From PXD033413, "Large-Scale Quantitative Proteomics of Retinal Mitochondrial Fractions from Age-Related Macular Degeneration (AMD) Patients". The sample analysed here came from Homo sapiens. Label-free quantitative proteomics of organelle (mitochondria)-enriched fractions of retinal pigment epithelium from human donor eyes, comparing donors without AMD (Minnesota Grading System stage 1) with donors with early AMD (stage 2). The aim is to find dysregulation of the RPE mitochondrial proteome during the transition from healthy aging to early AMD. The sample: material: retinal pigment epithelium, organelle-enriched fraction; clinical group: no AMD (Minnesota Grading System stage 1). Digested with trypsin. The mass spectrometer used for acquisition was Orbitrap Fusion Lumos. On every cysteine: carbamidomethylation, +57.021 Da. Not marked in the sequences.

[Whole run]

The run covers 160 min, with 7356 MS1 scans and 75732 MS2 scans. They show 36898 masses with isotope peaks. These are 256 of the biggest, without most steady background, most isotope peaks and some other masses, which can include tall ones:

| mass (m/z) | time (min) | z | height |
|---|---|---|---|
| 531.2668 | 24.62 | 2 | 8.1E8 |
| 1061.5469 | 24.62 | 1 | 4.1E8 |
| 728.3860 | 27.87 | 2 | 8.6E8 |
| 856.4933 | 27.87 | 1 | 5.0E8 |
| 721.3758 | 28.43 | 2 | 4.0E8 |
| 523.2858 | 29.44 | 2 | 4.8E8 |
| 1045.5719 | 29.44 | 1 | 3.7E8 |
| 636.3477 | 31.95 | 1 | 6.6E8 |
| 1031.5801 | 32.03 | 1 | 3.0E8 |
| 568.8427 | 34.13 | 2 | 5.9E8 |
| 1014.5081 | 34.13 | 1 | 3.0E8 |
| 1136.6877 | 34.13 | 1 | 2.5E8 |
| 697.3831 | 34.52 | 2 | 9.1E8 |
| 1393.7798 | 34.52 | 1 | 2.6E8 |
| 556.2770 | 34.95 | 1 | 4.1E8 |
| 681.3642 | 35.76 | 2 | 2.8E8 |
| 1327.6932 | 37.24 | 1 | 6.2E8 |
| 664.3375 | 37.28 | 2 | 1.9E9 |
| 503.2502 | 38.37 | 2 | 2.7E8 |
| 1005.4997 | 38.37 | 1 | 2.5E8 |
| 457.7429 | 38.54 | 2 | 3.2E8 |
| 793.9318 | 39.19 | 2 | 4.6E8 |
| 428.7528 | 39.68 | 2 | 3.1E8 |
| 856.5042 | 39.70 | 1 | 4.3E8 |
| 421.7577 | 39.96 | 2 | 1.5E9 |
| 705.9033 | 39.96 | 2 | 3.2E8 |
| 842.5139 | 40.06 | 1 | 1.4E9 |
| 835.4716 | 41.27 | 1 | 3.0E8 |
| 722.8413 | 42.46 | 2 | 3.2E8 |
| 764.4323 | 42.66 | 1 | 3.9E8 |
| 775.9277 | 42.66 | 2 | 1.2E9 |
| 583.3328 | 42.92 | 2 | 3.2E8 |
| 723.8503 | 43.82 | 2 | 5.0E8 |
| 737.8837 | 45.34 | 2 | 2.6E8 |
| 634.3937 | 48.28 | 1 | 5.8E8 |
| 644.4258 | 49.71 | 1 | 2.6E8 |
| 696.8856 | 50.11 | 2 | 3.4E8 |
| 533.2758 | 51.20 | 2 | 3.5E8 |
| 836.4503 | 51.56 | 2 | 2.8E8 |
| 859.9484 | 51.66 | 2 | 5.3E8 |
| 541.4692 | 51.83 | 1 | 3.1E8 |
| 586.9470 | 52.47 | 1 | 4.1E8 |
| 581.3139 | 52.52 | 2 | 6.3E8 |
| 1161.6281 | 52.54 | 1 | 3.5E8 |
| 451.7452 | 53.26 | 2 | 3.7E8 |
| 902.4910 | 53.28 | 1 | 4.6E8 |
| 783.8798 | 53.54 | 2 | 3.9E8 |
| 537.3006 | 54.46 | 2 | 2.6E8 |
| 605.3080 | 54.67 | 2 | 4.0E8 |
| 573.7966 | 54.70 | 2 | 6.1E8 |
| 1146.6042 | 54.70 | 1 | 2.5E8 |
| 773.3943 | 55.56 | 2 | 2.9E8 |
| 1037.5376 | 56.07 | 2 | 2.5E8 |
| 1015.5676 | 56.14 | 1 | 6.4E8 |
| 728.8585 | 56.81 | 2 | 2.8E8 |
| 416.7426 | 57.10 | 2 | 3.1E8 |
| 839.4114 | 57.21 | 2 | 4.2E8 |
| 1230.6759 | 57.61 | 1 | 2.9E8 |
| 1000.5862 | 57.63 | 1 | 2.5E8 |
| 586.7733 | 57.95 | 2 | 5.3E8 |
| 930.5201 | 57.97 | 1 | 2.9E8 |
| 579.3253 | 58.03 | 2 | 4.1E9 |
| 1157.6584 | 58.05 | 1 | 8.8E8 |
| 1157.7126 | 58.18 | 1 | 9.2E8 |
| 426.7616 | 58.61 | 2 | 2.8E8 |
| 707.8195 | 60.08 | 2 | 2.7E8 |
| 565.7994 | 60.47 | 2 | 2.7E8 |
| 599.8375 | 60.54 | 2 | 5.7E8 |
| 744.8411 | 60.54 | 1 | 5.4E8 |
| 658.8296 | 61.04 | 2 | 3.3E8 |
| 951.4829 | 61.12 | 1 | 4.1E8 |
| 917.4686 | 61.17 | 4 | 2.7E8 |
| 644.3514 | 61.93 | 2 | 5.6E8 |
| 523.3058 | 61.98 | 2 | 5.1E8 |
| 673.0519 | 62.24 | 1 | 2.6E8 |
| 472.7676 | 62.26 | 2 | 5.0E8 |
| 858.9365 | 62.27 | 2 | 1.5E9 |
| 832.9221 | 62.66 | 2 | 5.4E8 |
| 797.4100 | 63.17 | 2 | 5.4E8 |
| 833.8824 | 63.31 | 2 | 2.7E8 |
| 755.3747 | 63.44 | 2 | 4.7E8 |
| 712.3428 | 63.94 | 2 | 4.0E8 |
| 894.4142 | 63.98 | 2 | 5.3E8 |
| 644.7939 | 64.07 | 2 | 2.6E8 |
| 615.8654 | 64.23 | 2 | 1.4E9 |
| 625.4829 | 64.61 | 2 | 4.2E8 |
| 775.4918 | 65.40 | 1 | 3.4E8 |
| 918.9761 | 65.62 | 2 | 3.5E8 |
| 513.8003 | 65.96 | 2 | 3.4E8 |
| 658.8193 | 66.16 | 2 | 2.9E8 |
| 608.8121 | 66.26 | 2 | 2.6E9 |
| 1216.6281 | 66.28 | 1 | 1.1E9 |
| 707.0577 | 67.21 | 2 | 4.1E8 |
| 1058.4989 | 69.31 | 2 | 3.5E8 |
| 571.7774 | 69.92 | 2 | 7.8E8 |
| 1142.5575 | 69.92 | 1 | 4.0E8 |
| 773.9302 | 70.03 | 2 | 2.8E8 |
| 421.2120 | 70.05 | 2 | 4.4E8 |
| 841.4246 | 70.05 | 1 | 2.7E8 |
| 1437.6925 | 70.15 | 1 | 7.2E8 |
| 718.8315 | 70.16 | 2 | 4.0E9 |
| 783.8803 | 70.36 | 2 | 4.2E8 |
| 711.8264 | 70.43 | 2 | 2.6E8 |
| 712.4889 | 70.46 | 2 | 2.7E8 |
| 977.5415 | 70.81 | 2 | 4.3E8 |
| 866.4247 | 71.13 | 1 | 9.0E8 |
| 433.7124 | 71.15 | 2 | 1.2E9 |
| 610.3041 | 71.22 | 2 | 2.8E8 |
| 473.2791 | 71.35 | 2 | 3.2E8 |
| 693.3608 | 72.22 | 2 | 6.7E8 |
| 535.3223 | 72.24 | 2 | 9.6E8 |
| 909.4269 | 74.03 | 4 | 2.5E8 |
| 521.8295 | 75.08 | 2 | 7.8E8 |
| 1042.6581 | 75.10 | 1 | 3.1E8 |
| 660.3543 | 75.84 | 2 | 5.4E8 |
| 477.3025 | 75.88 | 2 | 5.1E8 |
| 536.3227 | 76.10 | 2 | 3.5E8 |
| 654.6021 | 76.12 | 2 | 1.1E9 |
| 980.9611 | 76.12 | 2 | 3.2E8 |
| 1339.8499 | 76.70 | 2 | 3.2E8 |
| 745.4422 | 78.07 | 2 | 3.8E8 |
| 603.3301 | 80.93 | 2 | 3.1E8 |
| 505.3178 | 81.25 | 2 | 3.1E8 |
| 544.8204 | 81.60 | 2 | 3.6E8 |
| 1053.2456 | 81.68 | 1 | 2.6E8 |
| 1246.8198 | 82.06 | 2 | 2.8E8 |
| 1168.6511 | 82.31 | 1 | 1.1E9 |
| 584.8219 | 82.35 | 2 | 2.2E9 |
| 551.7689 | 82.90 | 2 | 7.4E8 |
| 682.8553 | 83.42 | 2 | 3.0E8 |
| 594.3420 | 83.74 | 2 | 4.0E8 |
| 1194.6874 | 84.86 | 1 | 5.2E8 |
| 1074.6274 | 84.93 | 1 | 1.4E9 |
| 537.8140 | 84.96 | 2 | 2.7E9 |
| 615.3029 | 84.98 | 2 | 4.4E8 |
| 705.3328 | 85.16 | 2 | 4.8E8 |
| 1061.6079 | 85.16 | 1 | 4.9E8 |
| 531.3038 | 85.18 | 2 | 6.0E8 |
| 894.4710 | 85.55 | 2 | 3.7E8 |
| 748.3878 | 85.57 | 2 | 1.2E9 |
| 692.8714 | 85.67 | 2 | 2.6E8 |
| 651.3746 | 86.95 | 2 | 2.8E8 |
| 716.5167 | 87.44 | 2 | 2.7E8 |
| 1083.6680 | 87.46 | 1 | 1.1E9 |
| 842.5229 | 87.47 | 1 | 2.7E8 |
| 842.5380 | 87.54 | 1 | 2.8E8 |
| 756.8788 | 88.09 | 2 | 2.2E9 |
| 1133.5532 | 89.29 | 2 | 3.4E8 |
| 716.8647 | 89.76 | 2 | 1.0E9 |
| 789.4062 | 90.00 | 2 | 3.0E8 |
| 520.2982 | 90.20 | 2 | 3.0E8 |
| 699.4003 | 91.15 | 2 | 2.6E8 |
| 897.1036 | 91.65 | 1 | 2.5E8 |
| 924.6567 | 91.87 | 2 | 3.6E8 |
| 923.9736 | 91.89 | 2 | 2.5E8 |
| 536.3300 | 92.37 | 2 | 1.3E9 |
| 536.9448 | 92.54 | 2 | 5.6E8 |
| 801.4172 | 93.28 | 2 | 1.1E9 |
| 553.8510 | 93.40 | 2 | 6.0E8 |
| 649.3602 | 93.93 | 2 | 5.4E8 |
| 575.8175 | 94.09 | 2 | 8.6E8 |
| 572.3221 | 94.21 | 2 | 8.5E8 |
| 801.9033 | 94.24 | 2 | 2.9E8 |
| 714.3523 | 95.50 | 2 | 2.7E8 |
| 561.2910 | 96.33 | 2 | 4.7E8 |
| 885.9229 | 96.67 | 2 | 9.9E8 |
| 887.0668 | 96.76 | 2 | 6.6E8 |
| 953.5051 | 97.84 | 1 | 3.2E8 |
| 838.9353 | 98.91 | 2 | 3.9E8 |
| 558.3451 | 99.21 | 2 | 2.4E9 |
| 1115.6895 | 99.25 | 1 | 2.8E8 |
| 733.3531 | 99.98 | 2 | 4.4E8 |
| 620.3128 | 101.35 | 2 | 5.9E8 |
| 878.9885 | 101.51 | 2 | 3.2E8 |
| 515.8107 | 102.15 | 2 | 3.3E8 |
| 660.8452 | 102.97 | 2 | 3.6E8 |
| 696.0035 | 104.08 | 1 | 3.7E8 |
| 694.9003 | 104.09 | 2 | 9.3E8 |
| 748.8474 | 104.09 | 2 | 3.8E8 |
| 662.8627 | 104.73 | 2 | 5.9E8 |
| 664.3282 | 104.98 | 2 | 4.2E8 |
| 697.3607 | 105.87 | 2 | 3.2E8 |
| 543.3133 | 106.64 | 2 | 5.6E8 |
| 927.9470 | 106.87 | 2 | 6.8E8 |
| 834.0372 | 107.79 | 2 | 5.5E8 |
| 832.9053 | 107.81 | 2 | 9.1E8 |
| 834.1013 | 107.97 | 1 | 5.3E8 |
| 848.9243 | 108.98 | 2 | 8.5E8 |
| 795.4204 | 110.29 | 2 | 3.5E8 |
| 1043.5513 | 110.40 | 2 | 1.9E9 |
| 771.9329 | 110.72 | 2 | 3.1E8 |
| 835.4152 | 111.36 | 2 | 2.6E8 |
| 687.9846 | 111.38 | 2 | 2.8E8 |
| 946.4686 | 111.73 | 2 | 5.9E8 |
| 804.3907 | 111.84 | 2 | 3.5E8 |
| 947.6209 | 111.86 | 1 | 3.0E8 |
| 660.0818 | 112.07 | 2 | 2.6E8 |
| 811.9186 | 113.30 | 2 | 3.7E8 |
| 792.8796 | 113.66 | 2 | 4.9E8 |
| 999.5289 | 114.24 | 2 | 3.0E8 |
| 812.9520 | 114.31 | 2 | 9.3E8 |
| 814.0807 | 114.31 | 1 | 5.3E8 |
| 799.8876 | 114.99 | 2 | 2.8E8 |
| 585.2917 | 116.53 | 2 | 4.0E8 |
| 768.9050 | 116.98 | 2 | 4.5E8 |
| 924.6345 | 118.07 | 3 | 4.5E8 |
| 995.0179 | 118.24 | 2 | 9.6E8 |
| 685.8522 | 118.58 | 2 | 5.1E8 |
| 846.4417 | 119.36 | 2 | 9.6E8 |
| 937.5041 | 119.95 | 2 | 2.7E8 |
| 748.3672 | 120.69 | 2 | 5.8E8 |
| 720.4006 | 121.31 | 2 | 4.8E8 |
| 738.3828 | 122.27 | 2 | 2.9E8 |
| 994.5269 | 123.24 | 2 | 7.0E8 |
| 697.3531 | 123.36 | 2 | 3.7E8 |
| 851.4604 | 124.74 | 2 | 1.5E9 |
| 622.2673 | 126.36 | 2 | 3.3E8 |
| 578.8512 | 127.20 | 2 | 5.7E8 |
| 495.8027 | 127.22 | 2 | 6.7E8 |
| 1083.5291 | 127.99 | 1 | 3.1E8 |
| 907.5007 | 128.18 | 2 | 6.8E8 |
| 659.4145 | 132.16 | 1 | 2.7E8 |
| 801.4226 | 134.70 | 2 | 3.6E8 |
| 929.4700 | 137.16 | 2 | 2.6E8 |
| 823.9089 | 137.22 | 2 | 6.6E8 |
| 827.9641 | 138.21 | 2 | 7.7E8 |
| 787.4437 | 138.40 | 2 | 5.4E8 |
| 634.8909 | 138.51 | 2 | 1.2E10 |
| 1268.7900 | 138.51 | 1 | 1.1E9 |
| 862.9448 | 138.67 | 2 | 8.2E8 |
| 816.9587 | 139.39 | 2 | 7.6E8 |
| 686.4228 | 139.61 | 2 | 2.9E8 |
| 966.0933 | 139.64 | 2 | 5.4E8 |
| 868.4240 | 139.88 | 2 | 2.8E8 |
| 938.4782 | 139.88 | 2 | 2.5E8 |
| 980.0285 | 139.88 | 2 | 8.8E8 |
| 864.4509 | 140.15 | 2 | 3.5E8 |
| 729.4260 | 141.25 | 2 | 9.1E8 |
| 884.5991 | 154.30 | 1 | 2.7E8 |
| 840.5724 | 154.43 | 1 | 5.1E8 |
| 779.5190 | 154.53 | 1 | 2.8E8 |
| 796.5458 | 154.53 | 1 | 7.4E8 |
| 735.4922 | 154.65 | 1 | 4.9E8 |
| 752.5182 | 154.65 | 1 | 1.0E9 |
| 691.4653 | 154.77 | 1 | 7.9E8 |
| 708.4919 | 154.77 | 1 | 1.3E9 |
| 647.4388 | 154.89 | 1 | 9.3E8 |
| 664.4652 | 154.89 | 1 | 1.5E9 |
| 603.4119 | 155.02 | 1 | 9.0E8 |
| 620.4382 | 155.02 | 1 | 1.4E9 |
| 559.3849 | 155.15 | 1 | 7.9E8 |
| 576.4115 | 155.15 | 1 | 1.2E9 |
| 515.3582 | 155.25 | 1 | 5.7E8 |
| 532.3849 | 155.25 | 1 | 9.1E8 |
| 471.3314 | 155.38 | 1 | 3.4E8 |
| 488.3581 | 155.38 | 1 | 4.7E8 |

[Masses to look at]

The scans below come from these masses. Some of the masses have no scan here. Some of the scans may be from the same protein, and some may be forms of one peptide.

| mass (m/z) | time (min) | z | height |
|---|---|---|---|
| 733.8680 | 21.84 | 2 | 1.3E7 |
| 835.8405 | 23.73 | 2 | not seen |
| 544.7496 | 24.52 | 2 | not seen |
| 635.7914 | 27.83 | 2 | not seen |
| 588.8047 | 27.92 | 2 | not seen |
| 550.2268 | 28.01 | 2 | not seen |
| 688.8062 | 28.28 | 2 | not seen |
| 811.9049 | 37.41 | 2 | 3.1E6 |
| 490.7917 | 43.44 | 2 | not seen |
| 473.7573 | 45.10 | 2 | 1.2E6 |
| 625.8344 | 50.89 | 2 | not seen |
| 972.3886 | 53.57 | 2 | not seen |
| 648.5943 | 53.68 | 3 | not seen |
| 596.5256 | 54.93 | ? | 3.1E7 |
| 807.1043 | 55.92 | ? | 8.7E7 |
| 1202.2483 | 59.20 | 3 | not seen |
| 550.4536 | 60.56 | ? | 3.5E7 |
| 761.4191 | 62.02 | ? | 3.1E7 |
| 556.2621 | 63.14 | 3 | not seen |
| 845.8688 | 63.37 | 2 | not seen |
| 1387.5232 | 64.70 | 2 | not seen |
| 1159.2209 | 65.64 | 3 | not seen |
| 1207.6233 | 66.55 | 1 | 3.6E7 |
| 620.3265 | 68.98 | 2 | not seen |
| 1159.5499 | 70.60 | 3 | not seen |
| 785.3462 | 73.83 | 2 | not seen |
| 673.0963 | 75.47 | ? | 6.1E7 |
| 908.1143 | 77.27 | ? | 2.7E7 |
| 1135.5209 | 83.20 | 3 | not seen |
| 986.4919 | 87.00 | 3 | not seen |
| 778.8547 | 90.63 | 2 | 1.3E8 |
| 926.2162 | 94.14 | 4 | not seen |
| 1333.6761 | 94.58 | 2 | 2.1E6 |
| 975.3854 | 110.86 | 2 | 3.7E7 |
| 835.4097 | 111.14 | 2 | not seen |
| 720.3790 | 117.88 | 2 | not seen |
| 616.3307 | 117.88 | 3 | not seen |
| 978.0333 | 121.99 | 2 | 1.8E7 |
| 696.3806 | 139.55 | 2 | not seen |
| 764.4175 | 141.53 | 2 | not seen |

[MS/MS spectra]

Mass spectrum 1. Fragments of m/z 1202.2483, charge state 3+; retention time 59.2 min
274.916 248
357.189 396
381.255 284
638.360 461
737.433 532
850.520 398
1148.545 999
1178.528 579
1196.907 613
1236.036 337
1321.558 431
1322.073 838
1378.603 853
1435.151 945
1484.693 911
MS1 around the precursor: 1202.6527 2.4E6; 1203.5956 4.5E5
Match: KNNPAIVIIGNN(deam)GQIHYDHQNDGASQALASCQR
Certainty: 0.65
Other contenders: KNNPAIVIIGNNGQIHYDHQN(deam)DGASQALASCQR, 0.20
The peaks do not settle the modification site.
Source protein: Protein ERGIC-53 (LMAN1, P49257)
Annotation for the leading candidate:
357.19 b3
638.36 b6
737.43 b7
850.52 b8
1148.55 y11
1178.53 y21^2+
1236.04 y22^2+
1321.56 y24^2+

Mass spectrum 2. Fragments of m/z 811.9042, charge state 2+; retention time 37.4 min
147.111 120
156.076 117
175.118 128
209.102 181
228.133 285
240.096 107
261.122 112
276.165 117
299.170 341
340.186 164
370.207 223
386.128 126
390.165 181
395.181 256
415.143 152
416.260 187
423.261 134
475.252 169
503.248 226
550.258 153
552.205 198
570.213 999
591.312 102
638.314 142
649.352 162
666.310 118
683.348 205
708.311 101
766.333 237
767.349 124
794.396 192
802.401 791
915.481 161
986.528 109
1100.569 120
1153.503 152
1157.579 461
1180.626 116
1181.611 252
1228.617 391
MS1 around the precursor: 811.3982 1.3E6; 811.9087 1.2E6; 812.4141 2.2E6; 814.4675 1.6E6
Match: WAHAGNAIPSSDQIR
Certainty: 0.99
Source protein: Protein ERGIC-53 (LMAN1, P49257)
Annotation:
175.12 y1
299.17 int. NAI
395.18 b3
416.26 y3
503.25 b10^2+
683.35 y13^2+
708.31 b7
802.40 y7
915.48 y8
986.53 y9
1100.57 y10
1157.58 y11
1228.62 y12

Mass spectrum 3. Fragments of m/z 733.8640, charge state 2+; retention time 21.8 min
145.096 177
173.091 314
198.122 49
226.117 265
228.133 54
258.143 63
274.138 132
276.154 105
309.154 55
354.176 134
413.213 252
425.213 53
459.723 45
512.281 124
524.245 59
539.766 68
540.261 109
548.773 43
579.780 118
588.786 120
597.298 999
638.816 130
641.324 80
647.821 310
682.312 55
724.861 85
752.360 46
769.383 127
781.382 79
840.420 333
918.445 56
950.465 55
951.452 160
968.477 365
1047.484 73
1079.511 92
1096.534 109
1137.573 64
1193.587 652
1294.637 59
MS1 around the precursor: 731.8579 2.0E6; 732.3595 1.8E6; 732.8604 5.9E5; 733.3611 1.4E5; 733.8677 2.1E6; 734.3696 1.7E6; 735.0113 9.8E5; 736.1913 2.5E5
Match: TATPQQAQEVHEK
Certainty: 0.99
Source protein: Triosephosphate isomerase (TPI1, P60174)
Annotation:
145.10 a2
173.09 b2
198.12 int. PQ-CO
226.12 int. PQ
258.14 y2-H2O
274.14 b3
276.15 y2
354.18 int. PQQ
413.21 y3
425.21 int. PQQA
512.28 y4
539.77 y9-H2O^2+
540.26 y9-NH3^2+
548.77 y9^2+
588.79 y10-NH3^2+
597.30 y10^2+
638.82 y11-H2O^2+
641.32 y5
647.82 y11^2+
682.31 int. PQQAQE
724.86 precursor-H2O^2+
752.36 y6-NH3
769.38 y6
840.42 y7
950.47 y8-H2O
951.45 y8-NH3
968.48 y8
1079.51 y9-NH3
1096.53 y9
1193.59 y10
1294.64 y11

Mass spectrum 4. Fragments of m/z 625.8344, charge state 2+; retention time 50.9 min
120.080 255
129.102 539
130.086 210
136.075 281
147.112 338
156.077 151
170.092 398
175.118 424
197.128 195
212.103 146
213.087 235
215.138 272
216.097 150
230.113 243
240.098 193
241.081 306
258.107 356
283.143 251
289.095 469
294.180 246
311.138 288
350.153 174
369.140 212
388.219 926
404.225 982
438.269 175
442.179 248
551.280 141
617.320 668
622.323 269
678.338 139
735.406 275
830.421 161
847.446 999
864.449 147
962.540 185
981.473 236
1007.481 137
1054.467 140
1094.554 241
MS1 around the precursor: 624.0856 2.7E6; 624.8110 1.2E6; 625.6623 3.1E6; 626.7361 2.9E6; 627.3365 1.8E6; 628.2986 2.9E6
Match: RLYWIDTQR
Certainty: 0.98
Source protein: Low-density lipoprotein receptor-related protein 2 (LRP2, P98164)
Annotation:
136.08 immonium Y
175.12 y1
404.23 y3
617.32 precursor-NH3^2+
830.42 b6-NH3
847.45 b6
981.47 y7
1094.55 y8

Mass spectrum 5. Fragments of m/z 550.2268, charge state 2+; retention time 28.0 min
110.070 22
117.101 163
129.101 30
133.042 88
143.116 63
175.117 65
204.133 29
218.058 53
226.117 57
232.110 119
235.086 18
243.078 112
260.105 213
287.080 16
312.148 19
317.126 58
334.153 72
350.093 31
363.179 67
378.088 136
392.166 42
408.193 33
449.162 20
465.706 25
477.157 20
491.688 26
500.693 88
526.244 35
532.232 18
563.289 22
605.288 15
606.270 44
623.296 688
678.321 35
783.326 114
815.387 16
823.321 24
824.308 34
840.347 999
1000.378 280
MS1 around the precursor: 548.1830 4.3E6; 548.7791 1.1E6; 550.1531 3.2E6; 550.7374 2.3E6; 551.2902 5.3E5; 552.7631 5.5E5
Match: VCGCPYGMR
Certainty: 0.99
Source protein: Low-density lipoprotein receptor-related protein 2 (LRP2, P98164)
Annotation:
133.04 immonium C(cam)
175.12 y1
218.06 int. CG
232.11 a2
260.11 b2
312.15 y5^2+
317.13 b3
363.18 y3
378.09 int. CGC
392.17 y6^2+
449.16 a4
477.16 b4
500.69 y8^2+
526.24 y4
606.27 y5-NH3
623.30 y5
783.33 y6
823.32 y7-NH3
840.35 y7
1000.38 y8

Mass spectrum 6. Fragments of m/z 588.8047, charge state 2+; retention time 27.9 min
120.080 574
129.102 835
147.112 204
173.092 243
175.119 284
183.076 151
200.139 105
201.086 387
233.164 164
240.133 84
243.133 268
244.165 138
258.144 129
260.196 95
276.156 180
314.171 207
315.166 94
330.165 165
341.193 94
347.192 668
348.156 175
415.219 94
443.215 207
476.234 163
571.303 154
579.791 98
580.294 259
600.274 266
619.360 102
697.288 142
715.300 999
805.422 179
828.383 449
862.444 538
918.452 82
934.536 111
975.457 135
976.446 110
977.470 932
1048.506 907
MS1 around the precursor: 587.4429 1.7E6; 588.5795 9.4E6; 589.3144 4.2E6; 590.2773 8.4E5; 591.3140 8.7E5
Match: KADGGEMTVIR
Certainty: 0.99
Source protein: Low-density lipoprotein receptor-related protein 2 (LRP2, P98164)
Annotation:
175.12 y1
200.14 b2
315.17 b3
580.29 precursor-NH3^2+
619.36 y5
805.42 y7
862.44 y8
977.47 y9
1048.51 y10

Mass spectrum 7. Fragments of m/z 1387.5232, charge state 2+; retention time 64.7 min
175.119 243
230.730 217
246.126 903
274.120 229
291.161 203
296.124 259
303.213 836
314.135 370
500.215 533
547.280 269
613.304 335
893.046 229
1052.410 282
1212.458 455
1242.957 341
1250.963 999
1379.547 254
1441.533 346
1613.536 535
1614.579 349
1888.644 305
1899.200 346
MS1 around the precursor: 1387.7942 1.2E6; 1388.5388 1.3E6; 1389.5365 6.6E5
Match: CIPSEWICDGDNDCGDMSDEDKR
Certainty: 0.90
Source protein: Low-density lipoprotein receptor-related protein 2 (LRP2, P98164)
Annotation:
175.12 y1
246.13 a2
274.12 b2
296.12 int. PSE-H2O
303.21 y2
314.14 int. PSE
500.22 int. PSEW
547.28 y4
1212.46 y10
1250.96 y21^2+
1441.53 y12
1888.64 y16

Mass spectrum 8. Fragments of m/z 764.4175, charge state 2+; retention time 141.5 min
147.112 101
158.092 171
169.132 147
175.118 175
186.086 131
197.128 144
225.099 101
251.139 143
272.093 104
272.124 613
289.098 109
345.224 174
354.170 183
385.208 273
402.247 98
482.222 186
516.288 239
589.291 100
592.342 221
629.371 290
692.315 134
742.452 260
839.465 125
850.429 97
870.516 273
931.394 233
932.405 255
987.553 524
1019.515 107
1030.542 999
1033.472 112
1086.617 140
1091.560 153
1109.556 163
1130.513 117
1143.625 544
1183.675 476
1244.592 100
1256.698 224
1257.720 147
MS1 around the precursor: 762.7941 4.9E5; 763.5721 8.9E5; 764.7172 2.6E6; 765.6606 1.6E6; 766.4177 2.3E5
Match: DGVLLCQLLNNLR
Certainty: 0.99
Source protein: Guanine nucleotide exchange factor VAV3 (VAV3, Q9UKW4)
Annotation:
158.09 y1-NH3
175.12 y1
272.12 b3
385.21 b4
402.25 y3
516.29 y4
629.37 y5
742.45 y6
870.52 y7
1030.54 y8
1109.56 b10-NH3
1143.63 y9
1256.70 y10

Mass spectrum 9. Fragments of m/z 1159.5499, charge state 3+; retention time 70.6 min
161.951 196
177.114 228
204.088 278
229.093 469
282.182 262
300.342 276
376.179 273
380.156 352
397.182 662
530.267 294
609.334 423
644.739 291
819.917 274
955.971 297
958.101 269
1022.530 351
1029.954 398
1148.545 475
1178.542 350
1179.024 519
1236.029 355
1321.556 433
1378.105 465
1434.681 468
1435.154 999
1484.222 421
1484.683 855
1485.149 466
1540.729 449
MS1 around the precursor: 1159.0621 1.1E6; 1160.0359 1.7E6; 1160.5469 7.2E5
Match: NNPAIVIIGNN(deam)GQIHYDHQNDGASQALASCQR
Certainty: 0.75
Other contenders: NNPAIVIIGNNGQIHYDHQN(deam)DGASQALASCQR, 0.10; something unlisted, 0.15
The peaks do not settle the modification site.
Source protein: Protein ERGIC-53 (LMAN1, P49257)
Annotation for the leading candidate:
229.09 b2
282.18 int. PAI
380.16 b4-NH3
397.18 b4
609.33 b6
1148.55 y11
1178.54 y21^2+
1236.03 y22^2+
1321.56 y24^2+
1378.11 y25^2+
1434.68 y26^2+
1540.73 y28^2+

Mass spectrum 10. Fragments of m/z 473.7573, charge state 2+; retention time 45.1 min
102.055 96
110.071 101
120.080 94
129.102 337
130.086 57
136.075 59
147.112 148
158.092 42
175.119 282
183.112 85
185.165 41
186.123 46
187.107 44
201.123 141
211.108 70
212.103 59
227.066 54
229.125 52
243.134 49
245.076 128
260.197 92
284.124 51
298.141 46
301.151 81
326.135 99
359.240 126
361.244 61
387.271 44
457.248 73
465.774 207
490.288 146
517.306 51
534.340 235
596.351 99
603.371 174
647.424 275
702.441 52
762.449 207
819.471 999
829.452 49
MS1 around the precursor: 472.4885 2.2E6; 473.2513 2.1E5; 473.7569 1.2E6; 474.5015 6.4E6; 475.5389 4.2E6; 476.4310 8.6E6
Match: EDVIETIK
Certainty: 0.99
Source protein: Low-density lipoprotein receptor-related protein 2 (LRP2, P98164)
Annotation:
102.06 a1
129.10 y1-H2O
130.09 y1-NH3
147.11 y1
227.07 b2-H2O
245.08 b2
260.20 y2
326.14 b3-H2O
361.24 y3
490.29 y4
603.37 y5
702.44 y6
Likely interfering peptide: KGDIFLVR [z=2] - y1 175.12, b2 186.12, b3 301.15, y3 387.27, y4 534.34, y5 647.42, y6 762.45, y7 819.47

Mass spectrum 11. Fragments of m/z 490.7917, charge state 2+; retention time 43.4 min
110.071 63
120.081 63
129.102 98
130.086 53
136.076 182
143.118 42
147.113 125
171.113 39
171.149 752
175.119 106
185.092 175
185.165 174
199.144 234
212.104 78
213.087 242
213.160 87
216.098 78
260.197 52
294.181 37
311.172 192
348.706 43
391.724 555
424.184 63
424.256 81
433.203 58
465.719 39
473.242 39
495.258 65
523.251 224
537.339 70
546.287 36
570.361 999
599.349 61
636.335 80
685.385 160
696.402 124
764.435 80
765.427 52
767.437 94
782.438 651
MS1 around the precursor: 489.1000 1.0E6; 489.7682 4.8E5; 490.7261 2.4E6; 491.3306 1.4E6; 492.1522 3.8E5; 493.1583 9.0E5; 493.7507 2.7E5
Match: VVPDPNVIK
Certainty: 0.99
Source protein: ATP-dependent RNA helicase DDX19A (DDX19A, Q9NUU7) (or a close relative)
Annotation:
129.10 y1-H2O
130.09 y1-NH3
147.11 y1
171.15 a2
185.09 int. PD-CO
185.17 int. VI-CO
199.14 b2
212.10 int. PN
213.09 int. PD
213.16 int. VI
260.20 y2
311.17 int. PNV
391.72 y7^2+
424.18 int. PDPN
424.26 int. PNVI
523.25 int. PDPNV
570.36 y5
636.34 int. PDPNVI
685.39 y6
764.44 y7-H2O
782.44 y7

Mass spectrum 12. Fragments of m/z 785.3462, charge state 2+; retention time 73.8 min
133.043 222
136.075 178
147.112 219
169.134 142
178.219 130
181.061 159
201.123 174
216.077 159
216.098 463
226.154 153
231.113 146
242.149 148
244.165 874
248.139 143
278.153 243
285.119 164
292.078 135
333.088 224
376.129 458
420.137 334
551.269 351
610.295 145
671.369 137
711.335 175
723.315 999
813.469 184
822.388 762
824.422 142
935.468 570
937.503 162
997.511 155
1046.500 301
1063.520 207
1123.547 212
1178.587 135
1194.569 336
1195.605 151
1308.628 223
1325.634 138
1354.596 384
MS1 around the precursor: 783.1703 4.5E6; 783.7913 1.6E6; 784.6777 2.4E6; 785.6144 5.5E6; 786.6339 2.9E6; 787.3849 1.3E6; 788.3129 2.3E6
Match: SQCMQLVGDCLMK
Certainty: 0.99
Source protein: Zinc finger ZZ-type and EF-hand domain-containing protein 1 (ZZEF1, O43149)
Annotation:
133.04 immonium C(cam)
147.11 y1
216.10 b2
242.15 int. QL
278.15 y2
292.08 int. CM
333.09 int. GDC
376.13 b3
420.14 int. QCM
551.27 y4
723.32 y6
822.39 y7
935.47 y8
1046.50 y9-NH3
1063.52 y9
1194.57 y10
1354.60 y11

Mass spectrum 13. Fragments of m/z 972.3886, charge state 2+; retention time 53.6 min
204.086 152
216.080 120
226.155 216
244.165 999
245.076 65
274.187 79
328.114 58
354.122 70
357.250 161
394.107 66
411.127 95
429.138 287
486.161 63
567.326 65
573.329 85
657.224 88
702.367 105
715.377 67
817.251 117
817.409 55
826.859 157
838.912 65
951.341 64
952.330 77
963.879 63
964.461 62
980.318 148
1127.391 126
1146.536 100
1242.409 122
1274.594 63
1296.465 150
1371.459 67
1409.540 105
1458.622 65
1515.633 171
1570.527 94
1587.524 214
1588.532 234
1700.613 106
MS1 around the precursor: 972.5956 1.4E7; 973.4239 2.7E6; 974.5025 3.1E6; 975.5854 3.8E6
Match: CMHGGNCYFDETDLPK
Certainty: 0.99
Source protein: Low-density lipoprotein receptor-related protein 2 (LRP2, P98164)
Annotation:
226.16 y2-H2O
244.17 y2
245.08 int. DE
357.25 y3
411.13 b3-H2O
429.14 b3
486.16 b4
573.33 y5
657.22 b6
702.37 y6
817.25 b7
826.86 y14^2+
963.88 precursor-NH3^2+
964.46 y8
980.32 b8
1127.39 b9
1242.41 b10
1371.46 b11
1458.62 y12
1515.63 y13
1587.52 b13
1588.53 b13 isotope
1700.61 b14

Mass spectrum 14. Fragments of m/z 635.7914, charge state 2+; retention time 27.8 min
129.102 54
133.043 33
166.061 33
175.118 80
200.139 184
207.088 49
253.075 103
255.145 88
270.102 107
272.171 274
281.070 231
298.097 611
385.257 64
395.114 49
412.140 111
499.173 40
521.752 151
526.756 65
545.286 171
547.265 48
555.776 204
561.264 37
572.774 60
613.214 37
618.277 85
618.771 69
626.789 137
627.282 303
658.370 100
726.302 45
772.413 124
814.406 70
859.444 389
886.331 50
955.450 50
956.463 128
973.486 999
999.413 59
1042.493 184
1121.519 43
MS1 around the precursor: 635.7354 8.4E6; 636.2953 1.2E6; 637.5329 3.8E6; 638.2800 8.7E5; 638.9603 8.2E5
Match: CHNSNICIPR
Certainty: 0.99
Source protein: Low-density lipoprotein receptor-related protein 2 (LRP2, P98164)
Annotation:
133.04 a1
175.12 y1
255.15 y2-NH3
270.10 a2
272.17 y2
298.10 b2
385.26 y3
395.11 b3-NH3
412.14 b3
499.17 b4
545.29 y4
547.27 y9-NH3^2+
555.78 y9^2+
613.21 b5
626.79 precursor-H2O^2+
627.28 precursor-NH3^2+
658.37 y5
726.30 b6
772.41 y6
859.44 y7
886.33 b7
956.46 y8-NH3
973.49 y8
999.41 b8

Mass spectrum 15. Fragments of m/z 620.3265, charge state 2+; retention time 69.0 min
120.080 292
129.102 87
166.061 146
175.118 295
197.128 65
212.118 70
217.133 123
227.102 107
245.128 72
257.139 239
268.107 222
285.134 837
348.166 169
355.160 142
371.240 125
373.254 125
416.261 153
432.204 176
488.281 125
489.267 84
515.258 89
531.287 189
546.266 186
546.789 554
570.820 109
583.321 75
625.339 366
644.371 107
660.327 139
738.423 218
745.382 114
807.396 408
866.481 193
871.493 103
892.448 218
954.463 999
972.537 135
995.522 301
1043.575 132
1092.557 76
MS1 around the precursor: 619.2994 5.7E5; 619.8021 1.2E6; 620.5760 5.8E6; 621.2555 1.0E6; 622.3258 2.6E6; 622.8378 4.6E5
Match: FPEQIHDVVR
Certainty: 0.99
Source protein: Neutral cholesterol ester hydrolase 1 (NCEH1, Q6PIU2)
Annotation:
120.08 immonium F
175.12 y1
217.13 a2
245.13 b2
355.16 int. PEQ
373.25 y3
488.28 y4
546.79 y9^2+
625.34 y5
738.42 y6
866.48 y7
995.52 y8

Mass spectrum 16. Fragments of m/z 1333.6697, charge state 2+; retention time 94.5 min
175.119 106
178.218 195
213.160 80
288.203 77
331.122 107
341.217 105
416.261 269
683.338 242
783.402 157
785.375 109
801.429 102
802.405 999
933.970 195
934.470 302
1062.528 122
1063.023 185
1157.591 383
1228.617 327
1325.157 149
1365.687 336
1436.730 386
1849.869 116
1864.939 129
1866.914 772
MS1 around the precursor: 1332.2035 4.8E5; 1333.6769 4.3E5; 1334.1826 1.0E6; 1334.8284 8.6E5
Relative to scan 2, this peptide measures about 1043.53 Da heavier. Recurring here: scan 2's y1, y3, y7, y11, y12 and y13^2+.
Match: LVQSDGTVPFWAHAGNAIPSSDQIR
Certainty: 0.99
Source protein: Protein ERGIC-53 (LMAN1, P49257)
Annotation:
175.12 y1
213.16 b2
288.20 y2
331.12 int. QSD
341.22 b3
416.26 y3
683.34 y13^2+
783.40 b8-NH3
785.38 y7-NH3
802.41 y7
933.97 y17^2+
934.47 y17^2+ isotope
1062.53 y20^2+
1063.02 y20^2+ isotope
1157.59 y11
1228.62 y12
1325.16 precursor-NH3^2+
1365.69 y13
1436.73 y14
1849.87 y17-NH3
1864.94 b18
1866.91 y17

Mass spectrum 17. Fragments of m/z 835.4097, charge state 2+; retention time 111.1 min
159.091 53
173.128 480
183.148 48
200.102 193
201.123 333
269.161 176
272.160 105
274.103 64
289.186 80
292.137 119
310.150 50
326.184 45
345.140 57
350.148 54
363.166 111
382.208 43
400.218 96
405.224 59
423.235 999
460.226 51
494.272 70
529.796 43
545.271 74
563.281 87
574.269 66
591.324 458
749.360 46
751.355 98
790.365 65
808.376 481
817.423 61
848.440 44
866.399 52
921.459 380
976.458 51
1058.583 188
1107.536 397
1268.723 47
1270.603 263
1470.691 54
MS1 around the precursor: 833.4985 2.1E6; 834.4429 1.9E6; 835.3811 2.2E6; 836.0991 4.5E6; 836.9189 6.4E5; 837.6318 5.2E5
Match: SIAQYWLGCPAPGHL
Certainty: 0.99
Source protein: Vitronectin (VTN, P04004)
Annotation:
159.09 immonium W
173.13 a2
200.10 int. AQ
201.12 b2
269.16 y2
272.16 b3
292.14 int. PGH
326.18 y3
350.15 int. YW
363.17 int. AQY
382.21 b4-H2O
400.22 b4
405.22 y4-H2O
423.24 y4
460.23 int. PAPGH
494.27 y5
545.27 b5-H2O
563.28 b5
591.32 y6
749.36 b6
751.36 y7
808.38 y8
921.46 y9
1107.54 y10
1270.60 y11

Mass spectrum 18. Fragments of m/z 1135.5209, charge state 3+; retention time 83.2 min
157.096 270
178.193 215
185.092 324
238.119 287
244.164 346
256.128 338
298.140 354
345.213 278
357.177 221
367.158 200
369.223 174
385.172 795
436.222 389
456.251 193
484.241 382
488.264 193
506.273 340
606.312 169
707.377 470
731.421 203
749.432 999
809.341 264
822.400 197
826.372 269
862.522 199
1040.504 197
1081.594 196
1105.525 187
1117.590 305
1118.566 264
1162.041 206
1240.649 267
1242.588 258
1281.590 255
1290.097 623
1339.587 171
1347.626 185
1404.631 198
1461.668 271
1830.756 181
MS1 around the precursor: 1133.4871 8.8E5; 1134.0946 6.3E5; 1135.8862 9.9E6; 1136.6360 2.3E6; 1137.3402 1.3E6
Match: SPAEVNNNPCLENNGGCSHLCFALPGLHTPK
Certainty: 0.90
Source protein: Low-density lipoprotein receptor-related protein 2 (LRP2, P98164)
Annotation:
157.10 a2
185.09 b2
238.12 b3-H2O
244.16 y2
256.13 b3
298.14 int. PAE
345.21 y3
357.18 a4
367.16 b4-H2O
385.17 b4
484.24 b5
506.27 int. PGLHT
731.42 y7-H2O
749.43 y7
809.34 b8-NH3
826.37 b8
862.52 y8
1040.50 y19^2+
1240.65 y11
1281.59 y23-NH3^2+
1290.10 y23^2+

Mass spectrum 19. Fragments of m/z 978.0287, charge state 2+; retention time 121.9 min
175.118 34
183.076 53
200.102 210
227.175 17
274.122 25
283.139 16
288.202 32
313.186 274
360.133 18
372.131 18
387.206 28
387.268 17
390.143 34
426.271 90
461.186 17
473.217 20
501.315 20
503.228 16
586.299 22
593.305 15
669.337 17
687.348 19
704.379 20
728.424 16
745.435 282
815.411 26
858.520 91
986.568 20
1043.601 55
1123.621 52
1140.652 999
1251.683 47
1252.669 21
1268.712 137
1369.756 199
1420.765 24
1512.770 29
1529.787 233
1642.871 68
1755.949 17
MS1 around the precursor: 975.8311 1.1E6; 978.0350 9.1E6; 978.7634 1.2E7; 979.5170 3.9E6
Match: AQLLCTQPGQLPFNVIR
Certainty: 0.99
Source protein: Semaphorin-4A (SEMA4A, Q9H3S1)
Annotation:
175.12 y1
183.08 b2-NH3
200.10 b2
227.18 int. LL
274.12 int. LC
283.14 int. QPG
288.20 y2
313.19 b3
372.13 int. CTQ-H2O
387.21 int. LLC
387.27 y3
390.14 int. CTQ
426.27 b4
501.32 y4
503.23 int. LCTQ
586.30 b5
669.34 b6-H2O
687.35 b6
745.44 y6
815.41 b7
858.52 y7
986.57 y8
1043.60 y9
1123.62 y10-NH3
1140.65 y10
1251.68 y11-NH3
1268.71 y11
1369.76 y12
1512.77 y13-NH3
1529.79 y13
1642.87 y14
1755.95 y15

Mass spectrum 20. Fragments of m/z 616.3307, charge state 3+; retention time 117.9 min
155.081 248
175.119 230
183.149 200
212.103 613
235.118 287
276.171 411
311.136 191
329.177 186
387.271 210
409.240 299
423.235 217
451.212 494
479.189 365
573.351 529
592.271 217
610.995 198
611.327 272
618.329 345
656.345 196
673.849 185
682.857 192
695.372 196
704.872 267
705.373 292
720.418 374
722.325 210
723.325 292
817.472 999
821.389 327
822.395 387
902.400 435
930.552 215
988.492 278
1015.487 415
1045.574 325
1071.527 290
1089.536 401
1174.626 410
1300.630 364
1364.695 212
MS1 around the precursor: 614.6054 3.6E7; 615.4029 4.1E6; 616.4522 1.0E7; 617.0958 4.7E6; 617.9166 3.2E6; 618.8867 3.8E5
Match: not identified

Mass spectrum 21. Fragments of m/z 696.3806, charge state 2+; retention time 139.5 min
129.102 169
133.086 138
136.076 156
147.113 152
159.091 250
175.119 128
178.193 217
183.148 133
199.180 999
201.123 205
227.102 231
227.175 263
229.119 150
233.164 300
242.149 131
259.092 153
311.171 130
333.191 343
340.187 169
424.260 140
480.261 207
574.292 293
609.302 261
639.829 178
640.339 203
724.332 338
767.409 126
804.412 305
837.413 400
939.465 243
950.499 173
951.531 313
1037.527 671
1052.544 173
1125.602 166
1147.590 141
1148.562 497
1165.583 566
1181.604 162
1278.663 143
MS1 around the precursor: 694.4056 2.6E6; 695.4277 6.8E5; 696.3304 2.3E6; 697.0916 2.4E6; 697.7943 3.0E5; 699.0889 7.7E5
Match: IIQSLLDEFWK
Certainty: 0.99
Source protein: Vacuolar protein sorting-associated protein 37A (VPS37A, Q8NEZ2)
Annotation:
129.10 y1-H2O
147.11 y1
159.09 immonium W
199.18 a2
201.12 int. SL
227.18 b2
229.12 int. LD
242.15 int. IQ
333.19 y2
424.26 b4-H2O
480.26 y3
574.29 y9-H2O^2+
609.30 y4
724.33 y5
837.41 y6
950.50 y7
1037.53 y8
1147.59 y9-H2O
1148.56 y9-NH3
1165.58 y9
1278.66 y10

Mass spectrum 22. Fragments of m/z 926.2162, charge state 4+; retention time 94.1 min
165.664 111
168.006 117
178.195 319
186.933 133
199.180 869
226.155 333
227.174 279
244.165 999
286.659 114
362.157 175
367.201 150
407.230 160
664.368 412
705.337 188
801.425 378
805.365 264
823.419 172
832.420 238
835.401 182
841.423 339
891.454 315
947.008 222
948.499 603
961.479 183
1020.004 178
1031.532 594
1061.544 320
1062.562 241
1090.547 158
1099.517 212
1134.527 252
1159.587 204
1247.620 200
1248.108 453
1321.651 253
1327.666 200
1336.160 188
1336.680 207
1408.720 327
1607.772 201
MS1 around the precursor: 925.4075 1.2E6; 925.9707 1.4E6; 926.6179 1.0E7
Match: LISEQVSHHPPISAFHAEGLNNDFIFHGSIYPK
Certainty: 0.90
Source protein: Oxysterol-binding protein-related protein 1 (OSBPL1A, Q9BXW6)
Annotation:
199.18 a2
226.16 y2-H2O
227.17 b2
244.17 y2
362.16 int. SHH
407.23 y3
664.37 y6
801.43 y7
948.50 y8
961.48 y17^2+
1031.53 b9
1247.62 b23^2+
1327.67 y24-NH3^2+
1336.16 y24^2+
1408.72 b13-NH3

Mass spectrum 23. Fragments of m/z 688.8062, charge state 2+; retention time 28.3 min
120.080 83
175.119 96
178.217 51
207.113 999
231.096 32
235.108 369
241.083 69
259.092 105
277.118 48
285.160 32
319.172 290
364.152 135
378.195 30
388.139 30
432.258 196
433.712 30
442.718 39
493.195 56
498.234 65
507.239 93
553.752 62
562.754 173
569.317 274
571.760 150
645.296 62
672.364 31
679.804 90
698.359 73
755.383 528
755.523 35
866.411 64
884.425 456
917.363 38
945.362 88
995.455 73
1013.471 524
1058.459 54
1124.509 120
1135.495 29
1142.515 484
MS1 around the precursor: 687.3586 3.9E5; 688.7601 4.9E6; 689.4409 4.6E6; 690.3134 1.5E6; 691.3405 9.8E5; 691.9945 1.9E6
Match: SFEEEGEHLGSR
Certainty: 0.99
Source protein: Oxysterol-binding protein-related protein 1 (OSBPL1A, Q9BXW6)
Annotation:
120.08 immonium F
175.12 y1
207.11 a2
231.10 int. EE-CO
235.11 b2
241.08 int. EE-H2O
259.09 int. EE
277.12 int. FE
319.17 y3
364.15 b3
378.20 y7^2+
388.14 int. EEE
432.26 y4
433.71 y8-H2O^2+
442.72 y8^2+
493.20 b4
498.23 y9-H2O^2+
507.24 y9^2+
562.75 y10-H2O^2+
569.32 y5
571.76 y10^2+
645.30 y11^2+
679.80 precursor-H2O^2+
698.36 y6
755.38 y7
866.41 y8-H2O
884.43 y8
917.36 a8
945.36 b8
995.46 y9-H2O
1013.47 y9
1124.51 y10-H2O
1142.52 y10

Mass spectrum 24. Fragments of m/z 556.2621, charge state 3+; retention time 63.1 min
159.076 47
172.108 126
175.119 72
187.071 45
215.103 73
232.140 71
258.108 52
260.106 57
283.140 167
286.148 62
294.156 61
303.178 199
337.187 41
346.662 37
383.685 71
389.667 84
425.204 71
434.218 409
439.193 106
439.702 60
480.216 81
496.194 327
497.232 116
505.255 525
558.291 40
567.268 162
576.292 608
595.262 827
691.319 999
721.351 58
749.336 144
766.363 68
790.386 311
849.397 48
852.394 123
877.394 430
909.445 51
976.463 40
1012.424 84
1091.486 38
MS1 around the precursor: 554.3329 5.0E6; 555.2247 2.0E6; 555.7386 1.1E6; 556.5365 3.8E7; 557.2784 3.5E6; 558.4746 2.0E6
Match: DWHGVPGQVDAAMAGR
Certainty: 0.99
Source protein: Vitronectin (VTN, P04004)
Annotation:
159.08 int. DA-CO
175.12 y1
187.07 int. DA
215.10 int. VD
232.14 y2
258.11 int. DAA
260.11 int. MAG
283.14 int. PGQ
286.15 y3-NH3
294.16 int. HGV
303.18 y3
346.66 b6^2+
434.22 y4
496.19 b4
497.23 int. PGQVD
505.26 y5
567.27 a5
576.29 y6
595.26 b5
691.32 y7
749.34 b7
790.39 y8
849.40 a8
877.39 b8
976.46 b9
1091.49 b10

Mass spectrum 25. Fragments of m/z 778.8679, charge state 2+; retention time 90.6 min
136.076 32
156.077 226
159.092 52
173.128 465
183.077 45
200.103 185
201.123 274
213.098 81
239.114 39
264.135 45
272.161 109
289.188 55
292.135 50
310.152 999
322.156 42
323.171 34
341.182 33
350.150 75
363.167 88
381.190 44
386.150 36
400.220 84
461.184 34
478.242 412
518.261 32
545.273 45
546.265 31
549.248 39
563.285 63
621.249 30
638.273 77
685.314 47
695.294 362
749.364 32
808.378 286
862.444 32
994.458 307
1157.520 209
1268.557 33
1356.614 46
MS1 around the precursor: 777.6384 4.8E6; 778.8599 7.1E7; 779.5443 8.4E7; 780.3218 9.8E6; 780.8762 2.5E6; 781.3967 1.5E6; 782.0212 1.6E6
Compared with scan 17, this peptide measures about 113.08 Da lighter. The peaks in common include that scan's b2, b3, b4, b5 and b6. Shifted by that mass: scan 17's y2 to 156.08 (y1 here), y3 to 213.10 (y2 here), y4 to 310.15 (y3 here), y5 to 381.19 (y4 here), y6 to 478.24 (y5 here).
Match: SIAQYWLGCPAPGH
Certainty: 0.99
Source protein: Vitronectin (VTN, P04004)
Annotation:
136.08 immonium Y
156.08 y1
159.09 immonium W
173.13 a2
200.10 int. AQ
201.12 b2
213.10 y2
272.16 b3
310.15 y3
322.16 int. YW-CO
323.17 int. PAPG
350.15 int. YW
363.17 int. AQY
381.19 y4
386.15 int. GCPA
400.22 b4
478.24 y5
545.27 b5-H2O
549.25 int. AQYW
563.29 b5
638.27 y6
695.29 y7
749.36 b6
808.38 y8
862.44 b7
994.46 y9
1157.52 y10
1268.56 y11-NH3
1356.61 y12

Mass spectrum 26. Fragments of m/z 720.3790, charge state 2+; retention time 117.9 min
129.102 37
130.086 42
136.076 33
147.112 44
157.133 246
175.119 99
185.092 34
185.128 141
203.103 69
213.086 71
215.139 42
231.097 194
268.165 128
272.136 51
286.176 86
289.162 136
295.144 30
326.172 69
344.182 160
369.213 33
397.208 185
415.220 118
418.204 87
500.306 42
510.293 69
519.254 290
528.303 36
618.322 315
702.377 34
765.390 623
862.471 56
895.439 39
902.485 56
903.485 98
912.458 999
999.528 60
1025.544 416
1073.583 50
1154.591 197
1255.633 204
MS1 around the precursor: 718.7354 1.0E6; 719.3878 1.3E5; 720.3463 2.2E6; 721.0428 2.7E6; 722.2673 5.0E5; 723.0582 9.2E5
Match: ALTELFFVTENR
Certainty: 0.99
Source protein: Zinc finger ZZ-type and EF-hand domain-containing protein 1 (ZZEF1, O43149)
Annotation:
157.13 a2
175.12 y1
185.13 b2
203.10 int. TE-CO
213.09 int. TE-H2O
215.14 int. LT
231.10 int. TE
268.17 b3-H2O
272.14 y2-NH3
286.18 b3
289.16 y2
295.14 int. FF
326.17 int. LTE-H2O
344.18 int. LTE
397.21 b4-H2O
415.22 b4
418.20 y3
500.31 a5
510.29 b5-H2O
519.25 y4
528.30 b5
618.32 y5
765.39 y6
895.44 y7-NH3
912.46 y7
1025.54 y8
1154.59 y9
1255.63 y10

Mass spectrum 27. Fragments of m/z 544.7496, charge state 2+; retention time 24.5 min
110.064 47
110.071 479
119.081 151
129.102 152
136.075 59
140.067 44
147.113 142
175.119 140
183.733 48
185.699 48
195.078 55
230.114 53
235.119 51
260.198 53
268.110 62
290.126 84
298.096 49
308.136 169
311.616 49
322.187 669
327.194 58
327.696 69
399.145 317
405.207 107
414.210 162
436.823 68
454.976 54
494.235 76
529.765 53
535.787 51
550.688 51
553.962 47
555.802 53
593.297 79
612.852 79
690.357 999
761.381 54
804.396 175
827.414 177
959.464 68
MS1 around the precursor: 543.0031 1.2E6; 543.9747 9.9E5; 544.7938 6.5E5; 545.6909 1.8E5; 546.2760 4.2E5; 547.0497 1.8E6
Match: TCHPVGDFR
Certainty: 0.99
Source protein: Low-density lipoprotein receptor-related protein 2 (LRP2, P98164)
Annotation:
110.07 immonium H
175.12 y1
235.12 int. HP
298.10 int. CH
322.19 y2
399.15 b3
405.21 y7-H2O^2+
414.21 y7^2+
494.24 y4
593.30 y5
690.36 y6
827.41 y7

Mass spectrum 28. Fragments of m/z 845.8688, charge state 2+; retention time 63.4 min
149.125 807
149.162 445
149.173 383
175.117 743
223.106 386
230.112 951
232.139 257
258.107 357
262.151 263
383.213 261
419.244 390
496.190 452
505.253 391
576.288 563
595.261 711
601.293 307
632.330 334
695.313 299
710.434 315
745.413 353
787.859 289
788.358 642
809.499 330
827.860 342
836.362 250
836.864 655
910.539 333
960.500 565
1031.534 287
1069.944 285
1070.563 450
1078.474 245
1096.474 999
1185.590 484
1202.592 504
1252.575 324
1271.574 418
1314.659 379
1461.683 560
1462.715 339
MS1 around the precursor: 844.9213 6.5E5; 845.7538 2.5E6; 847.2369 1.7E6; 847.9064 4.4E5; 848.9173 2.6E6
Relative to scan 24, the neutral mass is about 23.96 Da heavier. The peaks in common include that scan's b4, b5, y1, y2, y5 and y6.
Match: DWHGVPGQVDAAMAGR and an aluminium ion in place of three protons (+23.958 Da), position not fixed by the fragments
Certainty: 0.90
Source protein: Vitronectin (VTN, P04004)
Annotation:
175.12 y1
232.14 y2
496.19 b4
505.25 y5
576.29 y6
595.26 b5
695.31 y14^2+
788.36 y15^2+
836.86 precursor-H2O^2+
1078.47 y11-H2O
1096.47 y11
1252.58 y13

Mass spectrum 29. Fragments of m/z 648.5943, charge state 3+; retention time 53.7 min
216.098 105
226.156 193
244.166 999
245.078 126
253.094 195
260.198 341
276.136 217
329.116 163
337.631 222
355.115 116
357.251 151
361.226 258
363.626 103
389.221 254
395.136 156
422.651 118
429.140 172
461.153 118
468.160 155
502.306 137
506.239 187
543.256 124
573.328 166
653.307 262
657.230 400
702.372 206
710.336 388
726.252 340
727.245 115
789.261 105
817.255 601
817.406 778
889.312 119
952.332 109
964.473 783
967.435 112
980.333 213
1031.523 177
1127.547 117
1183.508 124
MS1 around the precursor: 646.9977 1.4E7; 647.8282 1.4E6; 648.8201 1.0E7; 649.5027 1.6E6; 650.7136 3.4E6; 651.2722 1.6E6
The same neutral mass as scan 13, at another charge and at about the same time. The peaks in common include that scan's b6, b7, b8, y2, y3, y5, y6 and y8.
Match: CMHGGNCYFDETDLPK
Certainty: 0.99
Source protein: Low-density lipoprotein receptor-related protein 2 (LRP2, P98164)
Annotation:
226.16 y2-H2O
244.17 y2
245.08 int. DE
329.12 b6^2+
357.25 y3
429.14 b3
461.15 int. DETD
468.16 b4-H2O
573.33 y5
657.23 b6
702.37 y6
789.26 a7
817.26 b7
817.41 y7
952.33 a8
964.47 y8
980.33 b8
1127.55 y9

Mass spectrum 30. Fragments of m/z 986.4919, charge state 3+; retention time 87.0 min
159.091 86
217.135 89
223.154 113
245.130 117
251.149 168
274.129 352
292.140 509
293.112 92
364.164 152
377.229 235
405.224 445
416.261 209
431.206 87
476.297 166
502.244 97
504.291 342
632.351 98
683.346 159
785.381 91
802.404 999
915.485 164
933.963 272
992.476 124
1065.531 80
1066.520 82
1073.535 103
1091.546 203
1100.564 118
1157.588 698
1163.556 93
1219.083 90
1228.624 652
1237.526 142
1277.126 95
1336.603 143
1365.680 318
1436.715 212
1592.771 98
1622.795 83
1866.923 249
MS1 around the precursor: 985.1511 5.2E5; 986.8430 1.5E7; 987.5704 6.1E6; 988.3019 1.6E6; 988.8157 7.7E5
Against scan 16, this peptide measures about 291.13 Da heavier. The peaks in common include scan 16's y7, y11, y12, y13, y13^2+, y14, y17 and y17^2+. Shifted by that mass: scan 16's b2 to 504.29 (b5 here), b3 to 632.35 (b6 here).
Match: GPHLVQSDGTVPFWAHAGNAIPSSDQIR
Certainty: 0.99
Source protein: Protein ERGIC-53 (LMAN1, P49257)
Annotation:
159.09 immonium W
223.15 int. HL-CO
245.13 int. PF
251.15 int. HL
274.13 b3-H2O
292.14 b3
377.23 a4
405.22 b4
416.26 y3
431.21 int. PFW
476.30 a5
502.24 int. PFWA
504.29 b5
632.35 b6
683.35 y13^2+
785.38 y7-NH3
802.40 y7
915.49 y8
933.96 y17^2+
992.48 b10
1073.54 b11-H2O
1091.55 b11
1100.56 y10
1157.59 y11
1163.56 y22^2+
1219.08 y23-NH3^2+
1228.62 y12
1277.13 y24^2+
1365.68 y13
1436.72 y14
1592.77 b15
1622.80 y15
1866.92 y17

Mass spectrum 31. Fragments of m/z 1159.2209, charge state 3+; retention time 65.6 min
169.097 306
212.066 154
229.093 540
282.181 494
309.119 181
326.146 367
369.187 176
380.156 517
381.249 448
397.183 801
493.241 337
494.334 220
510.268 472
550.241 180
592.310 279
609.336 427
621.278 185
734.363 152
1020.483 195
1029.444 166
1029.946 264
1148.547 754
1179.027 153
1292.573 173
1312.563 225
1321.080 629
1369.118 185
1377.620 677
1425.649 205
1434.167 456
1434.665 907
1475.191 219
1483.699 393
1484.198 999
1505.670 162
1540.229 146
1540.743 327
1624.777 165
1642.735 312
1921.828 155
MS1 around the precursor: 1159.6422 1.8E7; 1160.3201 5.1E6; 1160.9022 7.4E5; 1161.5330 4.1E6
Match: NNPAIVIIGNNGQIHYDHQNDGASQALASCQR
Certainty: 0.99
Source protein: Protein ERGIC-53 (LMAN1, P49257)
Annotation:
169.10 int. PA
212.07 b2-NH3
229.09 b2
282.18 int. PAI
309.12 b3-NH3
326.15 b3
369.19 a4
380.16 b4-NH3
381.25 int. PAIV
397.18 b4
493.24 b5-NH3
494.33 int. PAIVI
510.27 b5
550.24 y4
592.31 b6-NH3
609.34 b6
621.28 y5
734.36 y6
1020.48 y9
1029.44 y18^2+
1029.95 y18^2+ isotope
1148.55 y11
1292.57 y23^2+
1312.56 y24-NH3^2+
1321.08 y24^2+
1369.12 y25-NH3^2+
1377.62 y13
1425.65 y26-NH3^2+
1434.17 y26^2+
1434.67 y26^2+ isotope
1475.19 y27-NH3^2+
1483.70 y27^2+
1484.20 y27^2+ isotope
1505.67 y14
1540.23 y28^2+
1540.74 y28^2+ isotope
1642.74 y15

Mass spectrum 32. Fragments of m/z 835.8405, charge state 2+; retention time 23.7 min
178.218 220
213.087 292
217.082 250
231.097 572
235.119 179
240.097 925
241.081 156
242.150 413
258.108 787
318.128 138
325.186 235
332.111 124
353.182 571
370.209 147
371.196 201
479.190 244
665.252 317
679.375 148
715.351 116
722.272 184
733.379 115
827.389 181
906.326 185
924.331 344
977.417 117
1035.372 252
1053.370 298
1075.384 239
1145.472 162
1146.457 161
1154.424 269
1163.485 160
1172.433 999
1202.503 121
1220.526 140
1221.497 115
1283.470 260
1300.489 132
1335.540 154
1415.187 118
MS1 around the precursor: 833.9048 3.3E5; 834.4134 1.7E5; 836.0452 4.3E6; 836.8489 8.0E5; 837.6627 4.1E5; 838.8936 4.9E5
Match: no confident match

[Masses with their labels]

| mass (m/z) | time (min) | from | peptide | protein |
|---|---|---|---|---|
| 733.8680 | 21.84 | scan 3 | TATPQQAQEVHEK | TPI1 |
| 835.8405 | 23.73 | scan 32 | no label | - |
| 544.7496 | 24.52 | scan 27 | TCHPVGDFR | LRP2 |
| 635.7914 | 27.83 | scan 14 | CHNSNICIPR | LRP2 |
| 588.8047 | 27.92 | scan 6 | KADGGEMTVIR | LRP2 |
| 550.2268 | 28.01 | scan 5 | VCGCPYGMR | LRP2 |
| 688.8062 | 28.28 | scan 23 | SFEEEGEHLGSR | OSBPL1A |
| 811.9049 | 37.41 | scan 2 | WAHAGNAIPSSDQIR | LMAN1 |
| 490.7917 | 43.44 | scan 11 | VVPDPNVIK | DDX19A (or a close relative) |
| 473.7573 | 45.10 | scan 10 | EDVIETIK | LRP2 |
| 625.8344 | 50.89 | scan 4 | RLYWIDTQR | LRP2 |
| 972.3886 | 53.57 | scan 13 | CMHGGNCYFDETDLPK | LRP2 |
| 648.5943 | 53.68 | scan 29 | CMHGGNCYFDETDLPK | LRP2 |
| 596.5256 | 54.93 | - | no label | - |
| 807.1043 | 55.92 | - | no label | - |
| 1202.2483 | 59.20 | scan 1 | KNNPAIVIIGNN(deam)GQIHYDHQNDGASQALASCQR (site uncertain) | LMAN1 |
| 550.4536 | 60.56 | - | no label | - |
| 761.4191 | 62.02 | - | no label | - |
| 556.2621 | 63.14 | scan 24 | DWHGVPGQVDAAMAGR | VTN |
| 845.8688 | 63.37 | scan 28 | DWHGVPGQVDAAMAGR with an aluminium ion in place of three protons (+23.958 Da) (unlocalised) | VTN |
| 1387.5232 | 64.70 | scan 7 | CIPSEWICDGDNDCGDMSDEDKR | LRP2 |
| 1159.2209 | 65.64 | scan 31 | NNPAIVIIGNNGQIHYDHQNDGASQALASCQR | LMAN1 |
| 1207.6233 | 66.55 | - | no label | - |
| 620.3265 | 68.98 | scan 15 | FPEQIHDVVR | NCEH1 |
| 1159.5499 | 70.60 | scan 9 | NNPAIVIIGNN(deam)GQIHYDHQNDGASQALASCQR (site uncertain) | LMAN1 |
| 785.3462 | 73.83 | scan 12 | SQCMQLVGDCLMK | ZZEF1 |
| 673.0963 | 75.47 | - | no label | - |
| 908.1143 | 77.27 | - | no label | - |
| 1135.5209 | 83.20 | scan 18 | SPAEVNNNPCLENNGGCSHLCFALPGLHTPK | LRP2 |
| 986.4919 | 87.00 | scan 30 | GPHLVQSDGTVPFWAHAGNAIPSSDQIR | LMAN1 |
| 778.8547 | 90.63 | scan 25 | SIAQYWLGCPAPGH | VTN |
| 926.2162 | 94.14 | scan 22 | LISEQVSHHPPISAFHAEGLNNDFIFHGSIYPK | OSBPL1A |
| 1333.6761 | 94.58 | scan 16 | LVQSDGTVPFWAHAGNAIPSSDQIR | LMAN1 |
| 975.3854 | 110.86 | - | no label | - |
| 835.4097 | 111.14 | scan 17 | SIAQYWLGCPAPGHL | VTN |
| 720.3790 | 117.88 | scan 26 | ALTELFFVTENR | ZZEF1 |
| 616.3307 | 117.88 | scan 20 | no label | - |
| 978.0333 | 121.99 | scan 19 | AQLLCTQPGQLPFNVIR | SEMA4A |
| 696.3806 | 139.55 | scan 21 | IIQSLLDEFWK | VPS37A |
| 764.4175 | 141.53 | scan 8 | DGVLLCQLLNNLR | VAV3 |

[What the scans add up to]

- Scans 1, 2, 9, 16, 30 and 31: 5 peptides of Protein ERGIC-53 (LMAN1, P49257). These scans cover residues 54-81 and 160-192 of its 510 residues.
- Scans 4, 5, 6, 7, 10, 13, 14, 18, 27 and 29: 9 peptides of Low-density lipoprotein receptor-related protein 2 (LRP2, P98164). These scans cover residues 941-951, 997-1005, 2337-2367, 2829-2838, 2918-2940, 3240-3248, 3718-3726, 4251-4258 and 4383-4398 of its 4655 residues.
- Scans 12 and 26: 2 peptides of Zinc finger ZZ-type and EF-hand domain-containing protein 1 (ZZEF1, O43149). These scans cover residues 1937-1949 and 2898-2909 of its 2961 residues.
- Scans 17, 24, 25 and 28: 3 peptides of Vitronectin (VTN, P04004). These scans cover residues 338-353 and 464-478 of its 478 residues.
- Scans 22 and 23: 2 peptides of Oxysterol-binding protein-related protein 1 (OSBPL1A, Q9BXW6). These scans cover residues 499-510 and 644-676 of its 950 residues.